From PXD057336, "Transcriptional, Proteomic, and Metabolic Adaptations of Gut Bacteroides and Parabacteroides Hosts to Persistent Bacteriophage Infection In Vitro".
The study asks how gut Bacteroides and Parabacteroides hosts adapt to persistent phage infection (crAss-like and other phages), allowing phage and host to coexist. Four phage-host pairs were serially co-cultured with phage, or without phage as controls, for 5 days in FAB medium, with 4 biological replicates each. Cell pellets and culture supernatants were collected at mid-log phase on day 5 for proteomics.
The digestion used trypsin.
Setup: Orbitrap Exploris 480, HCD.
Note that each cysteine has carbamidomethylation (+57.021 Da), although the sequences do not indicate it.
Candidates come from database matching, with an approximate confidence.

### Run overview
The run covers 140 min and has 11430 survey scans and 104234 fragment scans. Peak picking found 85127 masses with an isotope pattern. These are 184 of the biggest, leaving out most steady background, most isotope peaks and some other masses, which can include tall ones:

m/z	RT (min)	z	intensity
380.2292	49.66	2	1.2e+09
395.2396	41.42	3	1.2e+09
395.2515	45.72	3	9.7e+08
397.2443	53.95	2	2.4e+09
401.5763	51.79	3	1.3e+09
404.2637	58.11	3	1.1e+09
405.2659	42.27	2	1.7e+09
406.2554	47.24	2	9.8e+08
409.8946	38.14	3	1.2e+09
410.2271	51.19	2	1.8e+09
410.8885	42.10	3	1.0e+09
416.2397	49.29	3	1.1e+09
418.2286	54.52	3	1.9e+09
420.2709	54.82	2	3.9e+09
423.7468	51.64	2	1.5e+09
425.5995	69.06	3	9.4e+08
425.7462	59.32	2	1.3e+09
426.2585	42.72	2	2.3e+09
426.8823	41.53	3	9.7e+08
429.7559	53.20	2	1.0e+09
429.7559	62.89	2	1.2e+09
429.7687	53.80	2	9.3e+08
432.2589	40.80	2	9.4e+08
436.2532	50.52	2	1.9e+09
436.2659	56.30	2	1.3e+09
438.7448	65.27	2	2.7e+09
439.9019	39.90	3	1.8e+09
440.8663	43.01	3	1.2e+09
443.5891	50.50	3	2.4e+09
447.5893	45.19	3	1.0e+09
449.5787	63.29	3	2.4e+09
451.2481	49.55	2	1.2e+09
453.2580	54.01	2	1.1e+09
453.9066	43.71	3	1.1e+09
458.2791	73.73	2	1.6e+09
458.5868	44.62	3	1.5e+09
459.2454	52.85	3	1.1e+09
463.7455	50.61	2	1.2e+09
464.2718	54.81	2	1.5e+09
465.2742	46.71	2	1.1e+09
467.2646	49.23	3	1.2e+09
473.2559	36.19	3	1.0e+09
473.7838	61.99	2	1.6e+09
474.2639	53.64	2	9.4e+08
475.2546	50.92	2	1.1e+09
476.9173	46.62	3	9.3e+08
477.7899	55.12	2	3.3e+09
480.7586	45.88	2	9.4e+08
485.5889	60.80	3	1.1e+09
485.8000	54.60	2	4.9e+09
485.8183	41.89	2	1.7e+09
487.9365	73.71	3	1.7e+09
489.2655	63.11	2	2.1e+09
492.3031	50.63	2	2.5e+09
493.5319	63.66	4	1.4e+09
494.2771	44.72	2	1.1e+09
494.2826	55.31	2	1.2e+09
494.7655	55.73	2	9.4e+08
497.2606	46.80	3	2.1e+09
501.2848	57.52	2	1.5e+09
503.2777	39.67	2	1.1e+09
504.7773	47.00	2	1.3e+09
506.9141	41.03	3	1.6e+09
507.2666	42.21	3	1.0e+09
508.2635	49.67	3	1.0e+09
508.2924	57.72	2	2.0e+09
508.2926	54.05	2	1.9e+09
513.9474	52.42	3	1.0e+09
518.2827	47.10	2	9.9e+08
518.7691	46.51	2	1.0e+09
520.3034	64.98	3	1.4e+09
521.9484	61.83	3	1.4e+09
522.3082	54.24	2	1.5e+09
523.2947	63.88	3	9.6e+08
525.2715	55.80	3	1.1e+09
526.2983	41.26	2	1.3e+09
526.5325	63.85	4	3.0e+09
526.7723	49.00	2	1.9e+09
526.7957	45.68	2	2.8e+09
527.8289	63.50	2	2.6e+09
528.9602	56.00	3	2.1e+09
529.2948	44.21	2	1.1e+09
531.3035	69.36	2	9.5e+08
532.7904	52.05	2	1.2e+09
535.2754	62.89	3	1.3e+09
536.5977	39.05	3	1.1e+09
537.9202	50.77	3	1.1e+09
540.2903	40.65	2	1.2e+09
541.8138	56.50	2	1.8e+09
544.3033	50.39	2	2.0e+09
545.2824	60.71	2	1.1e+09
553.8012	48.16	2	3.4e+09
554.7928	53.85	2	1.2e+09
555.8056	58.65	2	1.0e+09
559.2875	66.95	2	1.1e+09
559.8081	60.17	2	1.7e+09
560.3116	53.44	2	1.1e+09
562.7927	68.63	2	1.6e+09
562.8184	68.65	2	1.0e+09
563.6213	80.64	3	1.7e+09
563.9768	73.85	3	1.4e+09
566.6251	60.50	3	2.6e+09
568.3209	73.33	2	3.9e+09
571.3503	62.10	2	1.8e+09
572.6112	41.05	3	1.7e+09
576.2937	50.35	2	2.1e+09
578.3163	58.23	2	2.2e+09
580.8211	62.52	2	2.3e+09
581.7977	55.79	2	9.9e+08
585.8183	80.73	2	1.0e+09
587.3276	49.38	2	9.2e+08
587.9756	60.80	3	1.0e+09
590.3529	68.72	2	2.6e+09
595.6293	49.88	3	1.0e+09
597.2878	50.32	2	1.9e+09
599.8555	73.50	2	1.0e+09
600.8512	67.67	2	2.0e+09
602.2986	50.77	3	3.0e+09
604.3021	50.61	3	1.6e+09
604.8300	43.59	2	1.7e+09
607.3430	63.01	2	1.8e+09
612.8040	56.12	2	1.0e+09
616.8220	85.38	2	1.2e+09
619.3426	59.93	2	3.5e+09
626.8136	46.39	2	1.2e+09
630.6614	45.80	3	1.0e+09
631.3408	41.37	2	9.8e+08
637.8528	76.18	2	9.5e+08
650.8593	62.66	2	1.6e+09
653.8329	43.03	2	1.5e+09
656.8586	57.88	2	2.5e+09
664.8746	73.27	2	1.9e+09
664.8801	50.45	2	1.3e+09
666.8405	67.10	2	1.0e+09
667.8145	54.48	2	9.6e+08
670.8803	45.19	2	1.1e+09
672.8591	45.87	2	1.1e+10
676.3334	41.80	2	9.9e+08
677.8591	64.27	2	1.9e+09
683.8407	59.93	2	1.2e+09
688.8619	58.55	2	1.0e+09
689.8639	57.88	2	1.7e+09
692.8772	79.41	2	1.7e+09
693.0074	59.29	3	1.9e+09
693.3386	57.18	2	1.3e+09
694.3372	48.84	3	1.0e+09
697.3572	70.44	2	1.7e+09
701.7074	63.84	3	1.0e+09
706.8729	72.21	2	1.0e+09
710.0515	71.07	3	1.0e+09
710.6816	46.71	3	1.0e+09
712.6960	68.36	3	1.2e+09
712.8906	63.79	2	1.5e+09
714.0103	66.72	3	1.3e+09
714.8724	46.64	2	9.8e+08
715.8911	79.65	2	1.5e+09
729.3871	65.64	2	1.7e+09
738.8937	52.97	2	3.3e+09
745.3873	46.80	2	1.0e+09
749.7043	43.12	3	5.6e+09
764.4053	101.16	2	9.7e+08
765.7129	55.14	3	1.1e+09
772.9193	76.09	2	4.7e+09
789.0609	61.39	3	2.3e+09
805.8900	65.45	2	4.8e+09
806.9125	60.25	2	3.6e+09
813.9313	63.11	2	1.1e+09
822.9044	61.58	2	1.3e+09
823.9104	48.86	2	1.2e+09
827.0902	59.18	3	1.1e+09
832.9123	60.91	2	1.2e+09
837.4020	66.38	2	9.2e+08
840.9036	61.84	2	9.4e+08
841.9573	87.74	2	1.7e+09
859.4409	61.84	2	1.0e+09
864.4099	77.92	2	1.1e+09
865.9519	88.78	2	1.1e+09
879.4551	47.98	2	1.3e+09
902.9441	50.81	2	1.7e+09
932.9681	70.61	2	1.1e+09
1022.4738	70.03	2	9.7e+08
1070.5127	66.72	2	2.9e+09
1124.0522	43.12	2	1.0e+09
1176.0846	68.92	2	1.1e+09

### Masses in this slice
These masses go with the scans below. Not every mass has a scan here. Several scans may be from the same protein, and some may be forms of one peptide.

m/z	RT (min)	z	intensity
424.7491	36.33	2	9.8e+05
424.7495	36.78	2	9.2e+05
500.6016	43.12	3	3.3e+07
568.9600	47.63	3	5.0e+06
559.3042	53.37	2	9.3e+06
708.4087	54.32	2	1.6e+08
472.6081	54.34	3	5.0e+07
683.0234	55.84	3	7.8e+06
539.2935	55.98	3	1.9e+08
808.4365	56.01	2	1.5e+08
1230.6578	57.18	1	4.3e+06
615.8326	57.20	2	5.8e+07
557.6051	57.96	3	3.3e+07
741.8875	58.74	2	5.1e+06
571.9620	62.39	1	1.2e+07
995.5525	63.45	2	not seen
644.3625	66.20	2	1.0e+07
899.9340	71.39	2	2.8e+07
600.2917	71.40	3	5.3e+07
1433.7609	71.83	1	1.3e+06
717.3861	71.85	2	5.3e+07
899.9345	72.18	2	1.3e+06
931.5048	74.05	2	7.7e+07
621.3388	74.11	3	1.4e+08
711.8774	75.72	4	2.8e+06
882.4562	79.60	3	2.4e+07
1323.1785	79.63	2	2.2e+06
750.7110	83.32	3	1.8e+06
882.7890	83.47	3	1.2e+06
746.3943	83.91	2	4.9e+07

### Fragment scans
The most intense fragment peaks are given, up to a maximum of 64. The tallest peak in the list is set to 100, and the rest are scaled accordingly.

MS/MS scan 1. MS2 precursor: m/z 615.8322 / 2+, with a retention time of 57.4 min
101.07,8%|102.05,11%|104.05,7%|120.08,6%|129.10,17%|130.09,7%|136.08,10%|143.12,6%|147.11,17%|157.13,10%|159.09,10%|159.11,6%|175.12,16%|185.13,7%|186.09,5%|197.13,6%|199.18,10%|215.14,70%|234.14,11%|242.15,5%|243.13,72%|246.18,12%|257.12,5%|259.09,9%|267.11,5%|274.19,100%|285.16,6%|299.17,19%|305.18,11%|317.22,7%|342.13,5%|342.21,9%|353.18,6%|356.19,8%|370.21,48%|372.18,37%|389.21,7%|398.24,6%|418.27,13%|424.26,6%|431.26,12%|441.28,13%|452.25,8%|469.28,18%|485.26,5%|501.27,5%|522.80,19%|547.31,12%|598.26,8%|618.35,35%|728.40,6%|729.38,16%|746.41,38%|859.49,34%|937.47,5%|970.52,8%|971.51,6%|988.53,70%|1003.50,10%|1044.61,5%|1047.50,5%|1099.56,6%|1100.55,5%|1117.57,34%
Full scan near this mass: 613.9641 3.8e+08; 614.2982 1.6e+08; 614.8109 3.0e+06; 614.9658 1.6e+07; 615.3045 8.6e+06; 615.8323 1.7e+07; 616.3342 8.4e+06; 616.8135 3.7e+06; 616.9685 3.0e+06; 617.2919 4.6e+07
Fragment annotation:
- y1+, 147.11
- y2+, 234.14
- y3+, 305.18
- y4+, 418.27
- y5+, 547.31
- y6+, 618.35
- y7+, 746.41
- y8+, 859.49
- y9+, 988.53
- y10+, 1117.57
- b2+, 243.13
- b3+, 372.18
- b4+, 485.26
- y1-H2O+, 129.10
- y1-NH3+, 130.09
- y7-H2O+, 728.40
- y7-NH3+, 729.38
- y9-H2O+, 970.52
- y9-NH3+, 971.51
- y10-H2O+, 1099.56
- y10-NH3+, 1100.55
- a2+, 215.14
- internal-LA-CO, 157.13
- internal-LA, 185.13
- internal-LQ, 242.15
- internal-EE, 259.09
- imm Q, 101.07
- imm E, 102.05
Candidate peptides:
  IEELQAELASK - 99%
Protein: Chromosome partition protein Smc (DWX27_11250, A0AAQ0LMA8, Bacteroides intestinalis)

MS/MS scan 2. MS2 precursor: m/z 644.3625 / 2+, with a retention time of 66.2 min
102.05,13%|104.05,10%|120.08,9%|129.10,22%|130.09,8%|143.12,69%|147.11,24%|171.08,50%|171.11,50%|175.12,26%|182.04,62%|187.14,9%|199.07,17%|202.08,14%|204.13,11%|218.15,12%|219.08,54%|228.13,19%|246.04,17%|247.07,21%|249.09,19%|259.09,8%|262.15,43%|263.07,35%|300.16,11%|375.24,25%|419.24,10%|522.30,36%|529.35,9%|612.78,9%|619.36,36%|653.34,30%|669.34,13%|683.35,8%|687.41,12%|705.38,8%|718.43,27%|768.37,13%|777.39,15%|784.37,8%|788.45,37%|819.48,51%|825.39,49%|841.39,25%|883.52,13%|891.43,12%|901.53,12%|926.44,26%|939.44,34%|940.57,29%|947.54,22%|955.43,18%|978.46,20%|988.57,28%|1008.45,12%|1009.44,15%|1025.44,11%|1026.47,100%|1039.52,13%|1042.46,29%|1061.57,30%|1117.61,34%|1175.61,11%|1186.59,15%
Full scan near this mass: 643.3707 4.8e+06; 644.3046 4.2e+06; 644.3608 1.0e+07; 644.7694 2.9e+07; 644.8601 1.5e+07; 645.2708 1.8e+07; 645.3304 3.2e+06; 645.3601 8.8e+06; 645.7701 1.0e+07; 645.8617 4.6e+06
Fragment annotation:
- y1+, 147.11
- y2+, 218.15
- y6+, 687.41
- y7+, 788.45
- y8+, 901.53
- y9+, 988.57
- y10+, 1117.61
- b2+, 171.11
- b3+, 300.16
- y1-H2O+, 129.10
- y1-NH3+, 130.09
- y8-H2O+, 883.52
- b8-NH3+, 841.39
- a2+, 143.12
- imm E, 102.05
Candidate peptides:
  AVESLTQELVAK - 99%
Protein: Chromosome partition protein Smc (DWX27_11250, A0AAQ0LMA8, Bacteroides intestinalis)
Probable second peptide in the scan: DM[Oxidation]SNGDMFLSR, charge 2, m/z 644.77; its peaks: y1+ 175.12, y2+ 262.15, b2+ 263.07, y3+ 375.24, y4+ 522.30, y5+ 653.34, y6+ 768.37, y7+ 825.39, y8+ 939.44, y9+ 1026.47

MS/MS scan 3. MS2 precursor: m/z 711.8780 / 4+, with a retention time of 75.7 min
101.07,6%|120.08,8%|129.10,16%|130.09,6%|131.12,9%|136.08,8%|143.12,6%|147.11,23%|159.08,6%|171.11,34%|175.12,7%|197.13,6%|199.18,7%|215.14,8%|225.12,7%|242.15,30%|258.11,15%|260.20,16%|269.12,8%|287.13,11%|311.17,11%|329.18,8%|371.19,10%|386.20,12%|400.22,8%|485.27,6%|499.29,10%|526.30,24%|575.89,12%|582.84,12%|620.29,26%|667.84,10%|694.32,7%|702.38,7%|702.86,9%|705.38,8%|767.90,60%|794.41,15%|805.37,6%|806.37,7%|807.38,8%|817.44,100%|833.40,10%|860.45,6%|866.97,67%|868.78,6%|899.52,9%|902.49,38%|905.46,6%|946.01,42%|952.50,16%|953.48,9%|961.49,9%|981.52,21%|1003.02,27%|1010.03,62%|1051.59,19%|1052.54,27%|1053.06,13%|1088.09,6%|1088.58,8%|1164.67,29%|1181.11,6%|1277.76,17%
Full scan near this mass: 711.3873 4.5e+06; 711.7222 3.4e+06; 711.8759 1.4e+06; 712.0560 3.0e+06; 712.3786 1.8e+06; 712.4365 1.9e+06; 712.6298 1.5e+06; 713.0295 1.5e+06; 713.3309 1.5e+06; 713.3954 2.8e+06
Fragment annotation:
- y1+, 147.11
- y8+, 860.45
- y9+, 961.49
- y18++, 952.50
- y19++, 1003.02
- y23++, 1181.11
- b2+, 242.15
- b3+, 371.19
- y1-H2O+, 129.10
- y1-NH3+, 130.09
- y7-H2O++, 386.20
- b2-NH3+, 225.12
- imm Q, 101.07
Candidate peptides:
  IQELDAAVTGLSTDKEVLTAENEAKAK - 90%
Protein: Chromosome partition protein Smc (DWX27_11250, A0AAQ0LMA8, Bacteroides intestinalis)
Probable second peptide in the scan: IGASAVVLSTIASQERPNYR, charge 3, m/z 711.38; its peaks: b2+ 171.11, y1+ 175.12, b4+ 329.18, b5+ 400.22, b6+ 499.29, y5+ 705.38

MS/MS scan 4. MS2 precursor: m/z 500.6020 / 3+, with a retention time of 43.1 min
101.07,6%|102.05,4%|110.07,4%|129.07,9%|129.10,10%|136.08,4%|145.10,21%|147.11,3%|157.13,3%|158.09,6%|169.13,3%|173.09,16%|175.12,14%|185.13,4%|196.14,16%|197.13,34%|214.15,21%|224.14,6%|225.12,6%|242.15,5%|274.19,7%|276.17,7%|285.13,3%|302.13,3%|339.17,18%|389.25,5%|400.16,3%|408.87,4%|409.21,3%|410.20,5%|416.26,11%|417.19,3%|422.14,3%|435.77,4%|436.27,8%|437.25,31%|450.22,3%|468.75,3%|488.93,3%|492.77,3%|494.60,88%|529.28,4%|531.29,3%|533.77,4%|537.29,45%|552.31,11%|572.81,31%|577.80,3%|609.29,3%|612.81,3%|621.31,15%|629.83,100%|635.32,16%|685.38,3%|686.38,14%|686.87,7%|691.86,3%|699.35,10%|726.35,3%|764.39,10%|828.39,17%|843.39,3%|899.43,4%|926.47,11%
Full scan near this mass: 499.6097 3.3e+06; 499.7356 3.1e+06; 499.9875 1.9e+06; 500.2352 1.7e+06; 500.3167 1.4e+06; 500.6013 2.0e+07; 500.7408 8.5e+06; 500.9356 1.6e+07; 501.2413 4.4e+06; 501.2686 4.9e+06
Fragment annotation:
- y1+, 175.12
- y3+, 416.26
- y4+, 531.29
- y7++, 437.25
- y9++, 537.29
- y10++, 572.81
- y11++, 629.83
- b2+, 242.15
- y1-NH3+, 158.09
- y8-H2O++, 492.77
- y11-NH3++, 621.31
- b2-H2O+, 224.14
- b2-NH3+, 225.12
- b3-NH3+, 339.17
- b4-NH3+, 410.20
- b10-H2O++, 533.77
- a1+, 101.07
- a2+, 214.15
- prec-H2O+++, 494.60
- imm E, 102.05
Candidate peptides:
  QINAAESRVDLQR - 99%
Protein: Chromosome partition protein Smc (DWX27_11250, A0AAQ0LMA8, Bacteroides intestinalis)
Probable second peptide in the scan: TAEM[Oxidation]YLTR, charge 2, m/z 500.74; its peaks: b2+ 173.09, y2+ 276.17, y3+ 389.25, y4+ 552.31, y5+ 699.35, y6+ 828.39, y7+ 899.43

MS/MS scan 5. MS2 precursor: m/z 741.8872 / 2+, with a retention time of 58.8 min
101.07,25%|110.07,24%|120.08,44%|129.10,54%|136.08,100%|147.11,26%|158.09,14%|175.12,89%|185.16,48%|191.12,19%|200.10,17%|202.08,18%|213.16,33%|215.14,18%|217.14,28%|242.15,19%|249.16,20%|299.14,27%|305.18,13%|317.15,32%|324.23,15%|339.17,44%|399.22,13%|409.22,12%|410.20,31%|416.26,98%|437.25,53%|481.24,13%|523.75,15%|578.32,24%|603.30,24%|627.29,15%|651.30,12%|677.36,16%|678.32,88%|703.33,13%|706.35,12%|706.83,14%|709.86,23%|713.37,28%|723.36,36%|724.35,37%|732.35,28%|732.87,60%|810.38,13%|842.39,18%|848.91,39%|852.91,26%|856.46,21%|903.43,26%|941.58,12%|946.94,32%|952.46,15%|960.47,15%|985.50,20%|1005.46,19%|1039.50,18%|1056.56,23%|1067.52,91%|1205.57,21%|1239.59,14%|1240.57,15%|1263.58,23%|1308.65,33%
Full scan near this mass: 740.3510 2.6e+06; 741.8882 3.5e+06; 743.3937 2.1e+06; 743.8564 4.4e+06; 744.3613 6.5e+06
Relative to scan 4, this peptide measures about 17.02 Da lighter. Recurring here: scan 4's y1+, y3+ and y7++.
Fragment annotation:
- y1+, 175.12
- y3+, 416.26
- y7++, 437.25
- b3+, 339.17
- b4+, 410.20
- b5+, 481.24
- b10+, 1067.52
- b12+, 1308.65
- y1-NH3+, 158.09
- y7-NH3+, 856.46
- y8-NH3+, 985.50
- y9-NH3+, 1056.56
- y12-H2O++, 677.36
- prec-H2O++, 732.87
- imm Q, 101.07
Candidate peptides:
  [Gln->pyro-Glu]-QINAAESRVDLQR - 99%
Protein: Chromosome partition protein Smc (DWX27_11250, A0AAQ0LMA8, Bacteroides intestinalis)

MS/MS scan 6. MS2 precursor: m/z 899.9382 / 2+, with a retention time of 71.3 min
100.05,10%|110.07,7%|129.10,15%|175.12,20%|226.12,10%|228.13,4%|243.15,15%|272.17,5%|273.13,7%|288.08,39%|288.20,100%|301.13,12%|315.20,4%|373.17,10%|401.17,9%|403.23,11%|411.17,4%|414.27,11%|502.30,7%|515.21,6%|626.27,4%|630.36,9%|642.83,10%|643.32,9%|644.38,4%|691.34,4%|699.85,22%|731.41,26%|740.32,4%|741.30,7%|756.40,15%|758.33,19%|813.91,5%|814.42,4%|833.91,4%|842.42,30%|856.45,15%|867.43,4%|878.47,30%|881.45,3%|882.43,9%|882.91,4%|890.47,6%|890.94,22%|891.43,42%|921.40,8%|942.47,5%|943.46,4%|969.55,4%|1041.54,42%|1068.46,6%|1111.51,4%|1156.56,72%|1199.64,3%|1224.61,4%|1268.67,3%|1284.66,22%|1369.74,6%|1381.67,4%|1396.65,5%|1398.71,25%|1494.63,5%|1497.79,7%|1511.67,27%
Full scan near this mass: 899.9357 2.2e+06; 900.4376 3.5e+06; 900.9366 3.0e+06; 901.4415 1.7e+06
Fragment annotation:
- y1+, 175.12
- y2+, 288.20
- y3+, 403.23
- y4+, 502.30
- y5+, 630.36
- y6+, 731.41
- y7+, 878.47
- y8+, 1041.54
- y9+, 1156.56
- y10+, 1284.66
- y10++, 642.83
- y11+, 1398.71
- y11++, 699.85
- y12++, 756.40
- y13++, 813.91
- y14++, 842.42
- b3+, 288.08
- b4+, 401.17
- b5+, 515.21
- b7+, 758.33
- b8+, 921.40
- b9+, 1068.46
- b12+, 1396.65
- b13+, 1511.67
- y11-NH3+, 1381.67
- y11-NH3++, 691.34
- y14-NH3++, 833.91
- b6-NH3+, 626.27
- b7-H2O+, 740.32
- b7-NH3+, 741.30
- b13-NH3+, 1494.63
- a4+, 373.17
- prec-NH3++, 891.43
- internal-IN, 228.13
- internal-NK, 243.15
Candidate peptides:
  DGDINKDYFTQVDIR - 99%
Protein: Chromosome partition protein Smc (DWX27_11250, A0AAQ0LMA8, Bacteroides intestinalis)

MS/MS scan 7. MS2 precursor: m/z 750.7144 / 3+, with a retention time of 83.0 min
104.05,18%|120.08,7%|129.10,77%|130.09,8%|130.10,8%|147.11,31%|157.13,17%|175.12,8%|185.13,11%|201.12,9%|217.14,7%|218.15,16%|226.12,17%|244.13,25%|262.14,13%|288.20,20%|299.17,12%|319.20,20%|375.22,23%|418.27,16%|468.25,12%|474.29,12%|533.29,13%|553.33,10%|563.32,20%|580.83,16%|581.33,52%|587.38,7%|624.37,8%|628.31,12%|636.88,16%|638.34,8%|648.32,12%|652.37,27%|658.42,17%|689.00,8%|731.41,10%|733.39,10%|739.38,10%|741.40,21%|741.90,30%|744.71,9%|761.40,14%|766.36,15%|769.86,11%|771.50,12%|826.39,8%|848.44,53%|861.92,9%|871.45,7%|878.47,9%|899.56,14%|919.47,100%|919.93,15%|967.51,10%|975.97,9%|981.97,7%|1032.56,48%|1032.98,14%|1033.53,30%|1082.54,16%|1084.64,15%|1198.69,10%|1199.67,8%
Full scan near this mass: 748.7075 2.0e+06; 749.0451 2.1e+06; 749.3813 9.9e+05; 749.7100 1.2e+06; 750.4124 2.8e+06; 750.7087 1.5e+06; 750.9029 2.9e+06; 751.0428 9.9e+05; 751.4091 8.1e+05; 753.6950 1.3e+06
Compared with scan 6, the neutral mass is about 451.26 Da heavier. The peaks in common include that scan's y1+, y2+, y6+ and y7+.
Fragment annotation:
- y1+, 175.12
- y2+, 288.20
- y6+, 731.41
- y7+, 878.47
- b17++, 981.97
- prec-H2O+++, 744.71
- imm F, 120.08
Candidate peptides:
  [Gln->pyro-Glu]-QVLKDGDINKDYFTQVDIR - 60%
  ESNSSSELIATSTLDQVLLDK - 10%
More than one peptide fits the precursor and some of the fragments.
Protein: Chromosome partition protein Smc (DWX27_11250, A0AAQ0LMA8, Bacteroides intestinalis), if the peptide is right
Probable second peptide in the scan: LGMNGQQIALVLDK, charge 2, m/z 750.42; its peaks: y1+ 147.11, y2+ 262.14, y3+ 375.22, y4+ 474.29, y5+ 587.38, y6+ 658.42, y7+ 771.50, y10+ 1084.64, y11+ 1198.69

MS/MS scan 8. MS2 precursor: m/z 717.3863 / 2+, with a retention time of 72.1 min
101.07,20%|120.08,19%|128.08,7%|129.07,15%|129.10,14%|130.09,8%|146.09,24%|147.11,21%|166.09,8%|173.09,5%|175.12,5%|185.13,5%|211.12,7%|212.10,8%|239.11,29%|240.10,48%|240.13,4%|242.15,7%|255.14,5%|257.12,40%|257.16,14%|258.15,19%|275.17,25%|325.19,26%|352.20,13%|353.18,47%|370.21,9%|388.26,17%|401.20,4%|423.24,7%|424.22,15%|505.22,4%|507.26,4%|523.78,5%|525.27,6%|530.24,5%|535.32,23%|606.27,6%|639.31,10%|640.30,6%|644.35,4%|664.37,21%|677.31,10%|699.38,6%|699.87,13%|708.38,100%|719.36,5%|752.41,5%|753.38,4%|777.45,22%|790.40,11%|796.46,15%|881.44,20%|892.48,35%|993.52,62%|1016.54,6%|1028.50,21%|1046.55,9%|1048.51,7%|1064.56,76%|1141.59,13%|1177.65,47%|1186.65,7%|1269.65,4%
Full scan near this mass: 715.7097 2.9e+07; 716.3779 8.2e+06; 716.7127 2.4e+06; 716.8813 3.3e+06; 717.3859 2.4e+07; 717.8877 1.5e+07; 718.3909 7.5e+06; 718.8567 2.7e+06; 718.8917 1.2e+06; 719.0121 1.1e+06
Fragment annotation:
- y1+, 147.11
- y2+, 275.17
- y3+, 388.26
- y4+, 535.32
- y5+, 664.37
- y6+, 777.45
- y7+, 892.48
- y8+, 993.52
- y9+, 1064.56
- y10+, 1177.65
- b2+, 257.12
- b3+, 370.21
- y1-H2O+, 129.10
- y1-NH3+, 130.09
- y2-H2O+, 257.16
- y2-NH3+, 258.15
- y9-H2O+, 1046.55
- y9-H2O++, 523.78
- y11-H2O++, 644.35
- b2-H2O+, 239.11
- b2-NH3+, 240.10
- b3-H2O+, 352.20
- b3-NH3+, 353.18
- b4-H2O+, 423.24
- b4-NH3+, 424.22
- b5-NH3+, 525.27
- b6-H2O+, 639.31
- b6-NH3+, 640.30
- b7-NH3+, 753.38
- b8-H2O+, 881.44
- b9-H2O+, 1028.50
- b10-H2O+, 1141.59
- b11-H2O+, 1269.65
- a1+, 101.07
- prec-H2O++, 708.38
- internal-AT, 173.09
- internal-IA, 185.13
- internal-QI, 242.15
- internal-IATD, 401.20
- imm F, 120.08
Candidate peptides:
  QQIATDIEFIQK - 99%
Protein: Chromosome partition protein Smc (DWX27_11250, A0AAQ0LMA8, Bacteroides intestinalis)

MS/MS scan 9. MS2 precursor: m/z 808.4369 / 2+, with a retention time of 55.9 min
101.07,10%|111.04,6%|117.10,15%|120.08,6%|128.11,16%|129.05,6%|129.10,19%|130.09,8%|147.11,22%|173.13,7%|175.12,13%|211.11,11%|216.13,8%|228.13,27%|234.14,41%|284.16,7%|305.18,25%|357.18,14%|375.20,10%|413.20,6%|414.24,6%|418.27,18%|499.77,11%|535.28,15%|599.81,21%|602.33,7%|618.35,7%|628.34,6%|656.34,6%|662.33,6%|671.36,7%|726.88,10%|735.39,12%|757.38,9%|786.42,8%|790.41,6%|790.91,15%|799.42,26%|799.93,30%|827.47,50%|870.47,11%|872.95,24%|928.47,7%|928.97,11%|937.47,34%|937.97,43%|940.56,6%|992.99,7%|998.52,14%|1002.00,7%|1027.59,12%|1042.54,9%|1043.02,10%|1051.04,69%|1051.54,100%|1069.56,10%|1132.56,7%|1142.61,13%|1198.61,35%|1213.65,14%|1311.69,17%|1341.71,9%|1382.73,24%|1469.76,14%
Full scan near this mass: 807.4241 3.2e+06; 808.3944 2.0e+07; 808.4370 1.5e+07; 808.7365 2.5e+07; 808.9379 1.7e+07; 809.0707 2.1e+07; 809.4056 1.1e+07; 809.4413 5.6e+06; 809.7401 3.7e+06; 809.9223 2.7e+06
Compared with scan 1, this peptide measures about 385.21 Da heavier. Recurring here: that scan's y1+, y2+, y3+, y4+ and y6+. Moved by the same mass: that scan's b2+ to 628.34 (b5+ here), b3+ to 757.38 (b6+ here), b4+ to 870.47 (b7+ here).
Fragment annotation:
- y1+, 147.11
- y2+, 234.14
- y3+, 305.18
- y4+, 418.27
- y6+, 618.35
- b5+, 628.34
- b6+, 757.38
- b7+, 870.47
- b8+, 998.52
- b8++, 499.77
- b9+, 1069.56
- b9++, 535.28
- b10+, 1198.61
- b10++, 599.81
- b11+, 1311.69
- b11++, 656.34
- b12+, 1382.73
- b13+, 1469.76
- b13++, 735.39
- y1-H2O+, 129.10
- y1-NH3+, 130.09
- y2-H2O+, 216.13
- b13-NH3++, 726.88
- prec-H2O++, 799.42
- prec-NH3++, 799.93
- imm Q, 101.07
Candidate peptides:
  TQRIEELQAELASK - 99%
Protein: Chromosome partition protein Smc (DWX27_11250, A0AAQ0LMA8, Bacteroides intestinalis)

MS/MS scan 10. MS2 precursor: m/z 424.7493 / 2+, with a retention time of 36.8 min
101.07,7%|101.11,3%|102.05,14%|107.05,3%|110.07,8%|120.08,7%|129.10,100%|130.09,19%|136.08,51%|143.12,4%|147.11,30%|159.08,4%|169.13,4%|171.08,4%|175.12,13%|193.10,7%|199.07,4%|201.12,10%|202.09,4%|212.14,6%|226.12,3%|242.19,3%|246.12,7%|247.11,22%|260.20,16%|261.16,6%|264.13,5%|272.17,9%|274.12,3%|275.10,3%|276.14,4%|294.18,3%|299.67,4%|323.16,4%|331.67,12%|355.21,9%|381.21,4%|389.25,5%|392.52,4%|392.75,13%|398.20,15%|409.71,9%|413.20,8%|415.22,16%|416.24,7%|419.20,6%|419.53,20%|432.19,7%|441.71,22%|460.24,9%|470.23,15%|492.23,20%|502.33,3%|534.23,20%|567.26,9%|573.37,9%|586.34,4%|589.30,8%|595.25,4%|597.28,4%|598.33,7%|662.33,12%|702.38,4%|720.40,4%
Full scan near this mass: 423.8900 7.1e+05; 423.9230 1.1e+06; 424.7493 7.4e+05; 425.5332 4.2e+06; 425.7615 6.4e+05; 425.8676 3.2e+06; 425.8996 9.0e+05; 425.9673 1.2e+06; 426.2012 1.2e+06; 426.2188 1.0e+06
Fragment annotation:
- y1+, 147.11
- y2+, 260.20
- b2+, 242.19
- b5+, 589.30
- b6+, 702.38
- y1-H2O+, 129.10
- y1-NH3+, 130.09
- a1+, 101.11
- prec-CH4SO++, 392.75
- prec-NH3++, 416.24
- imm E, 102.05
Candidate peptides:
  KLM[Oxidation]AELK - 40%

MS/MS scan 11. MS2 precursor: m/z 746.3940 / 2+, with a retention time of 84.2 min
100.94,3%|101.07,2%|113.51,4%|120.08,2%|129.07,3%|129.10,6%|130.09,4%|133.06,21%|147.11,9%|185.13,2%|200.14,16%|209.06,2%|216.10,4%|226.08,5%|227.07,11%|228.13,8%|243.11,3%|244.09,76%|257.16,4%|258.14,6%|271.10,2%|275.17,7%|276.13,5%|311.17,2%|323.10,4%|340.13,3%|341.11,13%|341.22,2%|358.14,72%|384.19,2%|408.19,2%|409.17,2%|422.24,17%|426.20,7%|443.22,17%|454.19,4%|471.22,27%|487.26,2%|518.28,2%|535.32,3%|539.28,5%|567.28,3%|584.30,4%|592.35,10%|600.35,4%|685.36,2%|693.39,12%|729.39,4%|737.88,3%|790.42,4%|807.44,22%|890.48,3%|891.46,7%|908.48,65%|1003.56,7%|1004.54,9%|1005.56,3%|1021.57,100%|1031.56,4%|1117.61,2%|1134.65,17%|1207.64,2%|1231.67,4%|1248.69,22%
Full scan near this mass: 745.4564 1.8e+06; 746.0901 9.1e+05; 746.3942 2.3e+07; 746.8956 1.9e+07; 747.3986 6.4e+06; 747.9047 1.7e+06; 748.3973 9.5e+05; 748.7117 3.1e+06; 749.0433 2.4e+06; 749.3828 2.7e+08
Fragment annotation:
- y1+, 147.11
- y2+, 275.17
- y3+, 422.24
- y4+, 535.32
- y5+, 592.35
- y6+, 693.39
- y7+, 807.44
- y8+, 908.48
- y9+, 1021.57
- y10+, 1134.65
- y11+, 1248.69
- b2+, 244.09
- b3+, 358.14
- b4+, 471.22
- b5+, 584.30
- y1-H2O+, 129.10
- y1-NH3+, 130.09
- y2-H2O+, 257.16
- y2-NH3+, 258.14
- y7-NH3+, 790.42
- y8-H2O+, 890.48
- y8-NH3+, 891.46
- y9-H2O+, 1003.56
- y9-NH3+, 1004.54
- y11-NH3+, 1231.67
- b2-H2O+, 226.08
- b2-NH3+, 227.07
- b3-H2O+, 340.13
- b3-NH3+, 341.11
- b4-NH3+, 454.19
- b5-NH3+, 567.28
- a2+, 216.10
- a4+, 443.22
- prec-NH3++, 737.88
- internal-NI-CO, 200.14
- internal-NI, 228.13
- internal-QN, 243.11
- internal-FQ, 276.13
- internal-NIL, 341.22
- imm Q, 101.07
- imm F, 120.08
Candidate peptides:
  DQNILTNTGLFQK - 99%
Protein: Chromosome partition protein Smc (DWX27_11250, A0AAQ0LMA8, Bacteroides intestinalis)

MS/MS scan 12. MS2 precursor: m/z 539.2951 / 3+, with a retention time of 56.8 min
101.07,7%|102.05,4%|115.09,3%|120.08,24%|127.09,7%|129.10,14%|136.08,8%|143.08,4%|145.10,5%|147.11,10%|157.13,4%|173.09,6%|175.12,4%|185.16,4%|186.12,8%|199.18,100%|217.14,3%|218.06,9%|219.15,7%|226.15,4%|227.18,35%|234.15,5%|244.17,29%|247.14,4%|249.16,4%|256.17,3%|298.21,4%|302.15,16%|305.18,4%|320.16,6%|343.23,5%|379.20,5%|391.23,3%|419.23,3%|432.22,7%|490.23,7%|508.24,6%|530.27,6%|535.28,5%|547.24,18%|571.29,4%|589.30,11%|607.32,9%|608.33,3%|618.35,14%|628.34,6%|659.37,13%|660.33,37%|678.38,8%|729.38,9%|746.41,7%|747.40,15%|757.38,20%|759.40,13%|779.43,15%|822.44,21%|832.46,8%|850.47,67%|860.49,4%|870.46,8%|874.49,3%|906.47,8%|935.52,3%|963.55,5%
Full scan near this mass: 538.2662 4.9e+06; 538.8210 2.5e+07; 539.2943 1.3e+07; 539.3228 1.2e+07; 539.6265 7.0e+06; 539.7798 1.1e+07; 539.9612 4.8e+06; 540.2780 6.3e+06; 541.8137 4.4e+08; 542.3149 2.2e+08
The same neutral mass as scan 9, in a different charge state. The peaks in common include scan 9's b5+, b6+, b7+, b9++, y1+, y2+, y3+ and y6+.
Fragment annotation:
- y1+, 147.11
- y2+, 234.15
- y3+, 305.18
- y6+, 618.35
- y7+, 746.41
- b5+, 628.34
- b6+, 757.38
- b6++, 379.20
- b7+, 870.46
- b9++, 535.28
- y1-H2O+, 129.10
- y7-NH3+, 729.38
- y11-NH3++, 607.32
- imm Q, 101.07
- imm E, 102.05
Candidate peptides:
  TQRIEELQAELASK - 90%
Protein: Chromosome partition protein Smc (DWX27_11250, A0AAQ0LMA8, Bacteroides intestinalis)
Probable second peptide in the scan: LIATATYVPK, charge 2, m/z 538.82; its peaks: b2+ 227.18, y2+ 244.17, b3+ 298.21, y3+ 343.23, y6+ 678.38, y7+ 779.43, y8+ 850.47, y9+ 963.55

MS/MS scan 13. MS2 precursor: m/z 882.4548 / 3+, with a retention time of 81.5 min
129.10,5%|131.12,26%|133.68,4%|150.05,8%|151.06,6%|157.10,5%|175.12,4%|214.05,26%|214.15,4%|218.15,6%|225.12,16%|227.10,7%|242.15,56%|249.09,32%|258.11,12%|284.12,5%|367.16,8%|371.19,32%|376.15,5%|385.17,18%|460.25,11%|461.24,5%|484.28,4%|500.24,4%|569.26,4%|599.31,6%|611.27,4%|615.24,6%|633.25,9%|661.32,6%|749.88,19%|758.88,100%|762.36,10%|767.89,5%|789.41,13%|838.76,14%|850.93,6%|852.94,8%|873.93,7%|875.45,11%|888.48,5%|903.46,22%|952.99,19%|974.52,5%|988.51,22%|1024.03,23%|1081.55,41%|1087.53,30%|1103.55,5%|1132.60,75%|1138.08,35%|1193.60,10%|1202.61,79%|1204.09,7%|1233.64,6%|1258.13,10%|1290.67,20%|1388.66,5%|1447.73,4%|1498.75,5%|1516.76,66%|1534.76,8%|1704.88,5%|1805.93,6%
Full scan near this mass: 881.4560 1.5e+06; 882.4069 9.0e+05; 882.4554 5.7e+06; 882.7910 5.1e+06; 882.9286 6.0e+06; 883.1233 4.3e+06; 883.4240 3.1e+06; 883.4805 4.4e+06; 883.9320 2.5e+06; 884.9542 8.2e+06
Relative to scan 3, this peptide measures about 199.14 Da lighter. The peaks in common include that scan's b2+ and b3+. Moved by the same mass, divided by the ion's charge: scan 3's y8+ to 661.32 (y6+ here), y9+ to 762.36 (y7+ here), y18++ to 852.94 (y16++ here), y19++ to 903.46 (y17++ here), y23++ to 1081.55 (y21++ here).
Fragment annotation:
- y2+, 218.15
- y4+, 461.24
- y6+, 661.32
- y7+, 762.36
- y8+, 875.45
- y9+, 974.52
- y10+, 1103.55
- y13+, 1447.73
- y14+, 1534.76
- y14++, 767.89
- y16+, 1704.88
- y16++, 852.94
- y17+, 1805.93
- y17++, 903.46
- y18++, 952.99
- y19++, 988.51
- y20++, 1024.03
- y21++, 1081.55
- y22++, 1138.08
- y23++, 1202.61
- b2+, 242.15
- b3+, 371.19
- b4+, 484.28
- b5+, 599.31
- y1-H2O+, 129.10
- y14-H2O++, 758.88
- y23-H2O++, 1193.60
- y24-NH3++, 1258.13
- b2-NH3+, 225.12
- a2+, 214.15
- internal-QE, 258.11
Candidate peptides:
  IQELDAAVTGLSTDKEVLTAENEAK - 99%
Protein: Chromosome partition protein Smc (DWX27_11250, A0AAQ0LMA8, Bacteroides intestinalis)
Probable second peptide in the scan: TM[Oxidation]PEGTPFVTLDGVER, charge 2, m/z 882.93; its peaks: y1+ 175.12, b2+ 249.09, y4+ 460.25, b6+ 633.25, y7+ 789.41, y8+ 888.48, y10+ 1132.60, y11+ 1233.64, y12+ 1290.67, y14+ 1516.76

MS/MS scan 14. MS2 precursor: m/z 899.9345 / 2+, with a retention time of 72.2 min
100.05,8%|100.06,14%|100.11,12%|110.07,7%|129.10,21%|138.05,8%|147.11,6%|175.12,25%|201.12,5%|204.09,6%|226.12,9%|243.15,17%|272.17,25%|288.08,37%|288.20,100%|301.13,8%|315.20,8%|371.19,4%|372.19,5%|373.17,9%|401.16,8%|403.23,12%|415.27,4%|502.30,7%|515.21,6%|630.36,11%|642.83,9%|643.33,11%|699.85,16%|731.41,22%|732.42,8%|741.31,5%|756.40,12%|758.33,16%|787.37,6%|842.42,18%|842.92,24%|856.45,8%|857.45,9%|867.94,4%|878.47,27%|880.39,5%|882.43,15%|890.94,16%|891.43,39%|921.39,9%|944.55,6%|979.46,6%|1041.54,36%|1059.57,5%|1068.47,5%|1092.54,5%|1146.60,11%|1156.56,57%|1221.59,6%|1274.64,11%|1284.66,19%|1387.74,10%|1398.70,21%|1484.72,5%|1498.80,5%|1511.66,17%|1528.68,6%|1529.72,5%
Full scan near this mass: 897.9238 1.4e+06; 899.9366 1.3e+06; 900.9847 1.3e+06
Same precursor as scan 6. The peaks in common include scan 6's y8+, y9+, y10+, y10++, y11+, y11++, y12++ and y14++.
Fragment annotation:
- y1+, 175.12
- y2+, 288.20
- y3+, 403.23
- y4+, 502.30
- y5+, 630.36
- y6+, 731.41
- y7+, 878.47
- y8+, 1041.54
- y9+, 1156.56
- y10+, 1284.66
- y10++, 642.83
- y11+, 1398.70
- y11++, 699.85
- y12++, 756.40
- y14++, 842.42
- b3+, 288.08
- b4+, 401.16
- b5+, 515.21
- b7+, 758.33
- b8+, 921.39
- b9+, 1068.47
- b13+, 1511.66
- b7-NH3+, 741.31
- a4+, 373.17
- internal-NK, 243.15
- y14++ 13C, 842.92
Candidate peptides:
  DGDINKDYFTQVDIR - 99%
Protein: Chromosome partition protein Smc (DWX27_11250, A0AAQ0LMA8, Bacteroides intestinalis)

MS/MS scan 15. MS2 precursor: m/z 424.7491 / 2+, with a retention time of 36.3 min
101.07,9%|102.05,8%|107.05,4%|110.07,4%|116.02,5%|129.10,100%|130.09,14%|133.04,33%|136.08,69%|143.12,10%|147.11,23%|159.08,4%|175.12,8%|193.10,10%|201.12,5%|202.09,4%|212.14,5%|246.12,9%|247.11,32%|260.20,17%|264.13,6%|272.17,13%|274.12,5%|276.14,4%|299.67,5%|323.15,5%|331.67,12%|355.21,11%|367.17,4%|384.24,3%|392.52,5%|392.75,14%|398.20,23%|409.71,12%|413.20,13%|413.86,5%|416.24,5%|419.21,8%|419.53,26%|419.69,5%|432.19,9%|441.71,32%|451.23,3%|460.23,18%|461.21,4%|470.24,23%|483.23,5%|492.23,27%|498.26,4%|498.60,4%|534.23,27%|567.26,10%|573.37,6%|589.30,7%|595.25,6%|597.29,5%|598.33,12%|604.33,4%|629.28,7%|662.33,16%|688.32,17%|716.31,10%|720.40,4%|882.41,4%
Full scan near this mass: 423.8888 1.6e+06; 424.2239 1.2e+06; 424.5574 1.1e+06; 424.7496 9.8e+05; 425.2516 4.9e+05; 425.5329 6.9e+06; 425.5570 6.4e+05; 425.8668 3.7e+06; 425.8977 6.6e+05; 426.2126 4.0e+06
Fragment annotation:
- y1+, 147.11
- y2+, 260.20
- y6+, 720.40
- b5+, 589.30
- y1-H2O+, 129.10
- y1-NH3+, 130.09
- prec-CH4SO++, 392.75
- prec-NH3++, 416.24
- imm E, 102.05
Candidate peptides:
  KLM[Oxidation]AELK - 35%

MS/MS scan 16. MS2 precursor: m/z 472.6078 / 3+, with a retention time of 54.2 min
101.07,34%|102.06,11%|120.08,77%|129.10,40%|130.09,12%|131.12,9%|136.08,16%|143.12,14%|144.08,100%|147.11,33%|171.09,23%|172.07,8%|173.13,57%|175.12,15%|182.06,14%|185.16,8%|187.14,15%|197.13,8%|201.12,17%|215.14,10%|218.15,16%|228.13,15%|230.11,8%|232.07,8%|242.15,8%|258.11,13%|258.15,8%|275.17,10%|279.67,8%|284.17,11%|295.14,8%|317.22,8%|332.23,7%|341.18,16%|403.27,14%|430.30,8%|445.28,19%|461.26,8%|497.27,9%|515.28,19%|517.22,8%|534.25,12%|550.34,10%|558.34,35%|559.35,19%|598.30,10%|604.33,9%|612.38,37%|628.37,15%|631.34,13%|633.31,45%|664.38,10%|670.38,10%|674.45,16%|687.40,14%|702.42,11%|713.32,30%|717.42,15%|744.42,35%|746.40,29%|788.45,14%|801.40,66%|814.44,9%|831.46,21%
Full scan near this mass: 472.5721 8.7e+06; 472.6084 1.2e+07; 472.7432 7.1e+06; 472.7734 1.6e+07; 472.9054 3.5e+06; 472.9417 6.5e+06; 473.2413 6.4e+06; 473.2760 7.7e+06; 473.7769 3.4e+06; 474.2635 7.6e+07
Against scan 2, this peptide measures about 128.09 Da heavier. Shared peaks include that scan's y1+, y2+, y6+ and y7+.
Fragment annotation:
- y1+, 147.11
- y2+, 218.15
- y3+, 317.22
- y4+, 430.30
- y5+, 559.35
- y6+, 687.40
- y7+, 788.45
- b5+, 515.28
- b5++, 258.15
- b6+, 628.37
- y1-H2O+, 129.10
- y1-NH3+, 130.09
- y2-NH3+, 201.12
- y6-NH3+, 670.38
- b5-H2O+, 497.27
- imm Q, 101.07
- imm E, 102.06
Candidate peptides:
  KAVESLTQELVAK - 99%
Protein: Chromosome partition protein Smc (DWX27_11250, A0AAQ0LMA8, Bacteroides intestinalis)
Probable second peptide in the scan: M[Oxidation]TIDQFNFAGKK, charge 3, m/z 472.57; its peaks: y3+ 332.23, y4+ 403.27, y5+ 550.34, y6+ 664.38

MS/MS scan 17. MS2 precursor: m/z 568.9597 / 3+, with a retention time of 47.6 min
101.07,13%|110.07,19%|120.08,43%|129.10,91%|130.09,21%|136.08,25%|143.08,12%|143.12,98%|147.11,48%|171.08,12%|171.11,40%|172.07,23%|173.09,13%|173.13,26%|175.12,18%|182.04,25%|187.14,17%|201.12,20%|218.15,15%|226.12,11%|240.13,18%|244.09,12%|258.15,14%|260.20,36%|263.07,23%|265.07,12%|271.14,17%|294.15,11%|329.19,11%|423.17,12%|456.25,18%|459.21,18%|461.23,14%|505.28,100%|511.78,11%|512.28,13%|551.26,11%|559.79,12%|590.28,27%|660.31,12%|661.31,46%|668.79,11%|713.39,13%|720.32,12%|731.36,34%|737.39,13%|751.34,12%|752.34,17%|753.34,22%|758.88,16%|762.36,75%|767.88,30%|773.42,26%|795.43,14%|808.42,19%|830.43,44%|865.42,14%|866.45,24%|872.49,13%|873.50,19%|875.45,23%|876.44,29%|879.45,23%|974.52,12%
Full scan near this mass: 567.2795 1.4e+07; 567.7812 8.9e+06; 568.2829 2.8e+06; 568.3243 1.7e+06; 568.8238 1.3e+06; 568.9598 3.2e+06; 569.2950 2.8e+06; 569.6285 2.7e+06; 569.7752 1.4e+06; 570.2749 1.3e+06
Compared with scan 13, the neutral mass is about 940.49 Da lighter. Shared peaks include scan 13's y2+, y4+, y6+, y7+, y8+, y9+ and y14++.
Fragment annotation:
- y1+, 147.11
- y2+, 218.15
- y4+, 461.23
- y5+, 590.28
- y6+, 661.31
- y7+, 762.36
- y8+, 875.45
- y9+, 974.52
- y14++, 767.88
- b2+, 171.11
- b3+, 258.15
- b7+, 731.36
- b8+, 830.43
- y1-H2O+, 129.10
- y1-NH3+, 130.09
- y2-NH3+, 201.12
- y14-H2O++, 758.88
- b3-H2O+, 240.13
- a2+, 143.12
Candidate peptides:
  GLSTDKEVLTAENEAK - 99%
Protein: Chromosome partition protein Smc (DWX27_11250, A0AAQ0LMA8, Bacteroides intestinalis)

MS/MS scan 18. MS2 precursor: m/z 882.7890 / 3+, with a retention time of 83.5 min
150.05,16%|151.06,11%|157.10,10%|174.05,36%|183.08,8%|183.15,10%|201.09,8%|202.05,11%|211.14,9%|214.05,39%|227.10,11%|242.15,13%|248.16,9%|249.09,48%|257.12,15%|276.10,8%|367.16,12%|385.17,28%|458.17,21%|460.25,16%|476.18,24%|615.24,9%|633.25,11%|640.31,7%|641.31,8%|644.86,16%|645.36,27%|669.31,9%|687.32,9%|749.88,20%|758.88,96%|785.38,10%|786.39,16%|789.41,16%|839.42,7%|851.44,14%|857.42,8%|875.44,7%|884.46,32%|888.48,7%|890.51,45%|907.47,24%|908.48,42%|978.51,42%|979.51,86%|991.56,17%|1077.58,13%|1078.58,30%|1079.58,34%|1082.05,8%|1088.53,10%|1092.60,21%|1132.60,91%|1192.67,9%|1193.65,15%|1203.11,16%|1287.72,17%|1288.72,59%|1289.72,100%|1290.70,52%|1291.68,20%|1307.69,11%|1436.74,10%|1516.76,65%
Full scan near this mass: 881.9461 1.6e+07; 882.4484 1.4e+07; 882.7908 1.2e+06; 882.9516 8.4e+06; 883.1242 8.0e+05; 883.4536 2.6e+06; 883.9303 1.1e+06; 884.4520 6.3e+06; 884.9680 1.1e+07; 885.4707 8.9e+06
Fragment annotation: no assignments
Candidate peptides: not identified

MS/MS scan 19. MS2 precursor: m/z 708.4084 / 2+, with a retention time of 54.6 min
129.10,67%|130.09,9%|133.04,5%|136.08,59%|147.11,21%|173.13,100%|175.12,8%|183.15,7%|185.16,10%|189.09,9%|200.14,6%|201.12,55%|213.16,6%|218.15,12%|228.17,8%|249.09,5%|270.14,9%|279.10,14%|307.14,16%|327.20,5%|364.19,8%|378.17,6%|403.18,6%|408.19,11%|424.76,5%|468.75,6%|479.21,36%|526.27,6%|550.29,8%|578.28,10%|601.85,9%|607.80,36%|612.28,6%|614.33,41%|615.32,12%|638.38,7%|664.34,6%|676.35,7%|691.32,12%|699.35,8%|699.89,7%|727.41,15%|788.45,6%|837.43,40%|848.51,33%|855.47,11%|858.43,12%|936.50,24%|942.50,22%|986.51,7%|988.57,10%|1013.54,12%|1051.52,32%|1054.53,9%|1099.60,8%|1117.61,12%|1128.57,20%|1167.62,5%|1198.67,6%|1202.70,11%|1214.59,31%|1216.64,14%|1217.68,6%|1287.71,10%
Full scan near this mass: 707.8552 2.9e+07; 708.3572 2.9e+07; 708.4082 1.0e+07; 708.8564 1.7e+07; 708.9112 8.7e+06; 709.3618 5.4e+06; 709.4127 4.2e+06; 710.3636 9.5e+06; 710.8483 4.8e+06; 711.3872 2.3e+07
The same neutral mass as scan 16, in a different charge state and at about the same time. The peaks in common include that scan's y1+, y2+ and y7+.
Fragment annotation:
- y1+, 147.11
- y2+, 218.15
- y7+, 788.45
- y9+, 988.57
- y10+, 1117.61
- y12+, 1287.71
- b2+, 200.14
- b9+, 986.51
- b10+, 1099.60
- b11+, 1198.67
- y1-H2O+, 129.10
- y1-NH3+, 130.09
- y2-NH3+, 201.12
Candidate peptides:
  KAVESLTQELVAK - 99%
Protein: Chromosome partition protein Smc (DWX27_11250, A0AAQ0LMA8, Bacteroides intestinalis)
Probable second peptide in the scan: SLYDVKPGFTCK, charge 2, m/z 707.86; its peaks: y2+ 307.14, b3+ 364.19, y3+ 408.19, b4+ 479.21, b5+ 578.28, y5+ 612.28, y7+ 837.43, y8+ 936.50, y9+ 1051.52, y10+ 1214.59

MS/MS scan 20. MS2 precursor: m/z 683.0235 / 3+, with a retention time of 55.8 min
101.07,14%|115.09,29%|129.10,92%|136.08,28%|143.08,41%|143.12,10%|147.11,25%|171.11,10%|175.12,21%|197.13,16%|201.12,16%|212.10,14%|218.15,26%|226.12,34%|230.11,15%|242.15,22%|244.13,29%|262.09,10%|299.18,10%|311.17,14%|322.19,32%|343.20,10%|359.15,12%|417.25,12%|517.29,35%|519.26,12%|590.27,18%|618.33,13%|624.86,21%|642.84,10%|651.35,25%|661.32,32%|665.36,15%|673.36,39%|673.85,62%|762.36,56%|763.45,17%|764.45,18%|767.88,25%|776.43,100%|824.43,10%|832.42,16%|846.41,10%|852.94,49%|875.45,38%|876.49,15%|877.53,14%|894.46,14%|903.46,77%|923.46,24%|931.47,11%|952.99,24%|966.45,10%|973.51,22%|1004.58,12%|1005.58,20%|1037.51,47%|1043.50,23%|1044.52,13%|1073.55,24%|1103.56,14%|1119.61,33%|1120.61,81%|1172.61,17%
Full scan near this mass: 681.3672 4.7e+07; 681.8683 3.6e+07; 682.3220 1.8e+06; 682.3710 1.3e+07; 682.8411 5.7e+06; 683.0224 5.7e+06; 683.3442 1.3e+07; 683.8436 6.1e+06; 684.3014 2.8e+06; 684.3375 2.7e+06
Against scan 17, this peptide measures about 342.19 Da heavier. The peaks in common include that scan's y1+, y2+, y5+, y6+, y7+, y8+ and y14++. Moved by the same mass: that scan's b7+ to 1073.55 (b11+ here), b8+ to 1172.61 (b12+ here).
Fragment annotation:
- y1+, 147.11
- y2+, 218.15
- y5+, 590.27
- y6+, 661.32
- y7+, 762.36
- y8+, 875.45
- y10+, 1103.56
- y12++, 673.85
- y14++, 767.88
- y15++, 824.43
- y16++, 852.94
- y17++, 903.46
- y18++, 952.99
- b2+, 143.08
- b3+, 242.15
- b4+, 343.20
- b11+, 1073.55
- b12+, 1172.61
- y1-H2O+, 129.10
- y2-NH3+, 201.12
- y17-H2O++, 894.46
- a2+, 115.09
Candidate peptides:
  AAVTGLSTDKEVLTAENEAK - 99%
Protein: Chromosome partition protein Smc (DWX27_11250, A0AAQ0LMA8, Bacteroides intestinalis)

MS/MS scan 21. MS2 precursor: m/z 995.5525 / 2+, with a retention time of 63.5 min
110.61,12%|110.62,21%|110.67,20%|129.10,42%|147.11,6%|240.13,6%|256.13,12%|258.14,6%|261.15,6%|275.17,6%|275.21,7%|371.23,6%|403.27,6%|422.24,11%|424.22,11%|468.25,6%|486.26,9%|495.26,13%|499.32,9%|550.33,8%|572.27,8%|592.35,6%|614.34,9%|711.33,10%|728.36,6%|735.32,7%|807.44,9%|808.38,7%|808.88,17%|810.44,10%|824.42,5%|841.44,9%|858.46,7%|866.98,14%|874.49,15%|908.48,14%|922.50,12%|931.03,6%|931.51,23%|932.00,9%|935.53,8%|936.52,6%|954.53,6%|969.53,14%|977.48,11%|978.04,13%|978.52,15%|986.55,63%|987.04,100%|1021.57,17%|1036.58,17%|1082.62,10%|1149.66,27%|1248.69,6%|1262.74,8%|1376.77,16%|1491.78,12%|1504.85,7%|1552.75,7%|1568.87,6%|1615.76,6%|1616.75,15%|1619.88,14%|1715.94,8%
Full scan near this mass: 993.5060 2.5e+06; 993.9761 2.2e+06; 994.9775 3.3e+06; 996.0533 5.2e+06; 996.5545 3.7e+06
Fragment annotation:
- y1+, 147.11
- y2+, 275.21
- y3+, 403.27
- y4+, 550.33
- y8+, 935.53
- y9+, 1036.58
- y10+, 1149.66
- y11+, 1262.74
- y13+, 1504.85
- y14+, 1619.88
- y14++, 810.44
- y15++, 874.49
- y16++, 931.03
- b3+, 371.23
- b4+, 486.26
- b6+, 728.36
- b7+, 841.44
- b8+, 954.53
- b15++, 858.46
- b16++, 922.50
- y1-H2O+, 129.10
- b4-H2O+, 468.25
- b6-NH3+, 711.33
- b7-NH3+, 824.42
- b8-H2O+, 936.52
- prec-H2O++, 986.55
- prec-NH3++, 987.04
Candidate peptides:
  ELKDQNILTNTGLFQKK - 60%
  KELKDQNILTNTGLFQK - 25%
More than one peptide fits the precursor and some of the fragments.
Protein: Chromosome partition protein Smc (DWX27_11250, A0AAQ0LMA8, Bacteroides intestinalis), if the peptide is right

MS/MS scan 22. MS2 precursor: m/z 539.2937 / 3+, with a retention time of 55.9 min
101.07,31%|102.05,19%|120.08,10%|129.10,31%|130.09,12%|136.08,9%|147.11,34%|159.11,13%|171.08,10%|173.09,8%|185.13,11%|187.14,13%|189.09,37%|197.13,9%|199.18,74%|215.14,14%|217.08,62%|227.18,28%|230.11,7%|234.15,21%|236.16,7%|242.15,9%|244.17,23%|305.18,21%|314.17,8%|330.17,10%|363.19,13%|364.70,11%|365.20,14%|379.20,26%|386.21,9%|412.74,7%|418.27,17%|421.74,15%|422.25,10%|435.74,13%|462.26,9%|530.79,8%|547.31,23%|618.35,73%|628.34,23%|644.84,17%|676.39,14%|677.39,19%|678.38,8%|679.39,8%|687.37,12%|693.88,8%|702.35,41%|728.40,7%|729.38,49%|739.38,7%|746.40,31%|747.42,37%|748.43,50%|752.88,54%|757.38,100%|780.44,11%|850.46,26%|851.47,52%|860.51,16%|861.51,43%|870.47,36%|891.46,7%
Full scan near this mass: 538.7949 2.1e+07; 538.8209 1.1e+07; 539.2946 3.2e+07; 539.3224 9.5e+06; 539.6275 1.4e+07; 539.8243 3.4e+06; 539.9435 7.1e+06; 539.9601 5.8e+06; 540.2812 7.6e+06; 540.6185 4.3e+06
The same neutral mass as scan 9, at another charge and at about the same time. Shared peaks include that scan's b5+, b6+, b7+, y1+, y2+, y3+, y4+ and y6+.
Fragment annotation:
- y1+, 147.11
- y2+, 234.15
- y3+, 305.18
- y4+, 418.27
- y5+, 547.31
- y6+, 618.35
- y7+, 746.40
- y12++, 693.88
- b2+, 230.11
- b3+, 386.21
- b5+, 628.34
- b6+, 757.38
- b6++, 379.20
- b7+, 870.47
- b7++, 435.74
- y1-H2O+, 129.10
- y1-NH3+, 130.09
- y7-H2O+, 728.40
- y7-NH3+, 729.38
- y7-H2O++, 364.70
- b6-H2O+, 739.38
- internal-AEL, 314.17
- imm Q, 101.07
- imm E, 102.05
Candidate peptides:
  TQRIEELQAELASK - 99%
Protein: Chromosome partition protein Smc (DWX27_11250, A0AAQ0LMA8, Bacteroides intestinalis)
Probable second peptide in the scan: SEIATLVTDK, charge 2, m/z 538.79; its peaks: b2+ 217.08, b3+ 330.17, y3+ 363.19, y4+ 462.26, y6+ 676.39, y7+ 747.42, y8+ 860.51

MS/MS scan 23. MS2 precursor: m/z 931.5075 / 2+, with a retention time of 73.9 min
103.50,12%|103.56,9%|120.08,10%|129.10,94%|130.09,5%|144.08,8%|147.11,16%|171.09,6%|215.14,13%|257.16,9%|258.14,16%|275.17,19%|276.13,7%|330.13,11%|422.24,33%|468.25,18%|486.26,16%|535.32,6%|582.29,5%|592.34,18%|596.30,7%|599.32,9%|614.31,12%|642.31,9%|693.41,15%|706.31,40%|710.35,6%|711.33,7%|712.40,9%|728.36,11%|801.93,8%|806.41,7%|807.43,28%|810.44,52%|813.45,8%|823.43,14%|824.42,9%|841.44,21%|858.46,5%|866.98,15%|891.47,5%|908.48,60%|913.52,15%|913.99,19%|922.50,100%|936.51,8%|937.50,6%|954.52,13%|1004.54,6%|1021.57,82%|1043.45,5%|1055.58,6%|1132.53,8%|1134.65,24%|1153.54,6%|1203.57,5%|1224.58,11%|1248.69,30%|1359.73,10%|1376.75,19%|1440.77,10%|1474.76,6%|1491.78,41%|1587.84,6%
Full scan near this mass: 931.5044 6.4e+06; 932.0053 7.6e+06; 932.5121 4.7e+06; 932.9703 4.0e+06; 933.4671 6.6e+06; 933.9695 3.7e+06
Relative to scan 11, this peptide measures about 370.23 Da heavier. Recurring here: that scan's y3+, y4+, y5+, y7+, y8+, y9+, y10+ and y11+. Shifted by that mass: scan 11's b2+ to 614.31 (b5+ here), b3+ to 728.36 (b6+ here), b4+ to 841.44 (b7+ here), b5+ to 954.52 (b8+ here).
Fragment annotation:
- y1+, 147.11
- y2+, 275.17
- y3+, 422.24
- y4+, 535.32
- y5+, 592.34
- y7+, 807.43
- y8+, 908.48
- y9+, 1021.57
- y10+, 1134.65
- y11+, 1248.69
- y12+, 1376.75
- y13+, 1491.78
- y14++, 810.44
- y15++, 866.98
- b4+, 486.26
- b5+, 614.31
- b6+, 728.36
- b7+, 841.44
- b8+, 954.52
- b9+, 1055.58
- b13+, 1440.77
- b14+, 1587.84
- b15++, 858.46
- y1-H2O+, 129.10
- y1-NH3+, 130.09
- y2-H2O+, 257.16
- y2-NH3+, 258.14
- y9-NH3+, 1004.54
- y12-NH3+, 1359.73
- y13-NH3+, 1474.76
- y14-NH3++, 801.93
- b4-H2O+, 468.25
- b5-H2O+, 596.30
- b6-H2O+, 710.35
- b6-NH3+, 711.33
- b7-H2O+, 823.43
- b7-NH3+, 824.42
- b8-H2O+, 936.51
- b8-NH3+, 937.50
- a2+, 215.14
- a7+, 813.45
- prec-H2O++, 922.50
- internal-FQ, 276.13
- imm F, 120.08
Candidate peptides:
  ELKDQNILTNTGLFQK - 99%
Protein: Chromosome partition protein Smc (DWX27_11250, A0AAQ0LMA8, Bacteroides intestinalis)

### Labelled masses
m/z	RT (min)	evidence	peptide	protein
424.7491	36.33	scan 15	KLM[Oxidation]AELK (only a guess)	-
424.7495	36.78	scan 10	KLM[Oxidation]AELK (only a guess)	-
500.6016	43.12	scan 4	QINAAESRVDLQR	Chromosome partition protein Smc (A0AAQ0LMA8)
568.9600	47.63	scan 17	GLSTDKEVLTAENEAK	Chromosome partition protein Smc (A0AAQ0LMA8)
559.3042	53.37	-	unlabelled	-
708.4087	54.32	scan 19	KAVESLTQELVAK	Chromosome partition protein Smc (A0AAQ0LMA8)
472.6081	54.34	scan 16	KAVESLTQELVAK	Chromosome partition protein Smc (A0AAQ0LMA8)
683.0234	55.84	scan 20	AAVTGLSTDKEVLTAENEAK	Chromosome partition protein Smc (A0AAQ0LMA8)
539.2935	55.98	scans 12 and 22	TQRIEELQAELASK	Chromosome partition protein Smc (A0AAQ0LMA8)
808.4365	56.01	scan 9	TQRIEELQAELASK	Chromosome partition protein Smc (A0AAQ0LMA8)
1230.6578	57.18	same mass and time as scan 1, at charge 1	IEELQAELASK	Chromosome partition protein Smc (A0AAQ0LMA8)
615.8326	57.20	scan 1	IEELQAELASK	Chromosome partition protein Smc (A0AAQ0LMA8)
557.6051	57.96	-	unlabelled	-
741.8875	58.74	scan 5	[Gln->pyro-Glu]-QINAAESRVDLQR	Chromosome partition protein Smc (A0AAQ0LMA8)
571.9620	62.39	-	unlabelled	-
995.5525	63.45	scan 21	ELKDQNILTNTGLFQKK (uncertain)	Chromosome partition protein Smc (A0AAQ0LMA8), if the peptide is right
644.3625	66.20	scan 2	AVESLTQELVAK	Chromosome partition protein Smc (A0AAQ0LMA8)
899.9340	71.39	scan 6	DGDINKDYFTQVDIR	Chromosome partition protein Smc (A0AAQ0LMA8)
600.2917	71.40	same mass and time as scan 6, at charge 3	DGDINKDYFTQVDIR	Chromosome partition protein Smc (A0AAQ0LMA8)
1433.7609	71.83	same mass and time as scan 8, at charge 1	QQIATDIEFIQK	Chromosome partition protein Smc (A0AAQ0LMA8)
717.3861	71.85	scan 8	QQIATDIEFIQK	Chromosome partition protein Smc (A0AAQ0LMA8)
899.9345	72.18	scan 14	DGDINKDYFTQVDIR	Chromosome partition protein Smc (A0AAQ0LMA8)
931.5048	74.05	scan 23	ELKDQNILTNTGLFQK	Chromosome partition protein Smc (A0AAQ0LMA8)
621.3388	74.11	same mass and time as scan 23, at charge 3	ELKDQNILTNTGLFQK	Chromosome partition protein Smc (A0AAQ0LMA8)
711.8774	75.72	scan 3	IQELDAAVTGLSTDKEVLTAENEAKAK	Chromosome partition protein Smc (A0AAQ0LMA8)
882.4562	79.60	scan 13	IQELDAAVTGLSTDKEVLTAENEAK	Chromosome partition protein Smc (A0AAQ0LMA8)
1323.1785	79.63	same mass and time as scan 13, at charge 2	IQELDAAVTGLSTDKEVLTAENEAK	Chromosome partition protein Smc (A0AAQ0LMA8)
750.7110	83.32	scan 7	[Gln->pyro-Glu]-QVLKDGDINKDYFTQVDIR (uncertain)	Chromosome partition protein Smc (A0AAQ0LMA8), if the peptide is right
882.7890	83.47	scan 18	unlabelled	-
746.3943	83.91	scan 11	DQNILTNTGLFQK	Chromosome partition protein Smc (A0AAQ0LMA8)

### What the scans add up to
- Scans 1, 2, 3, 4, 5, 6, 8, 9, 11, 12, 13, 14, 16, 17, 19, 20, 22 and 23: 13 peptides of Chromosome partition protein Smc (DWX27_11250, A0AAQ0LMA8, Bacteroides intestinalis). These scans cover residues 62-74, 86-97, 125-151, 155-181, 202-217 and 223-237 of its 292 residues. Scans 7 and 21 may belong here too.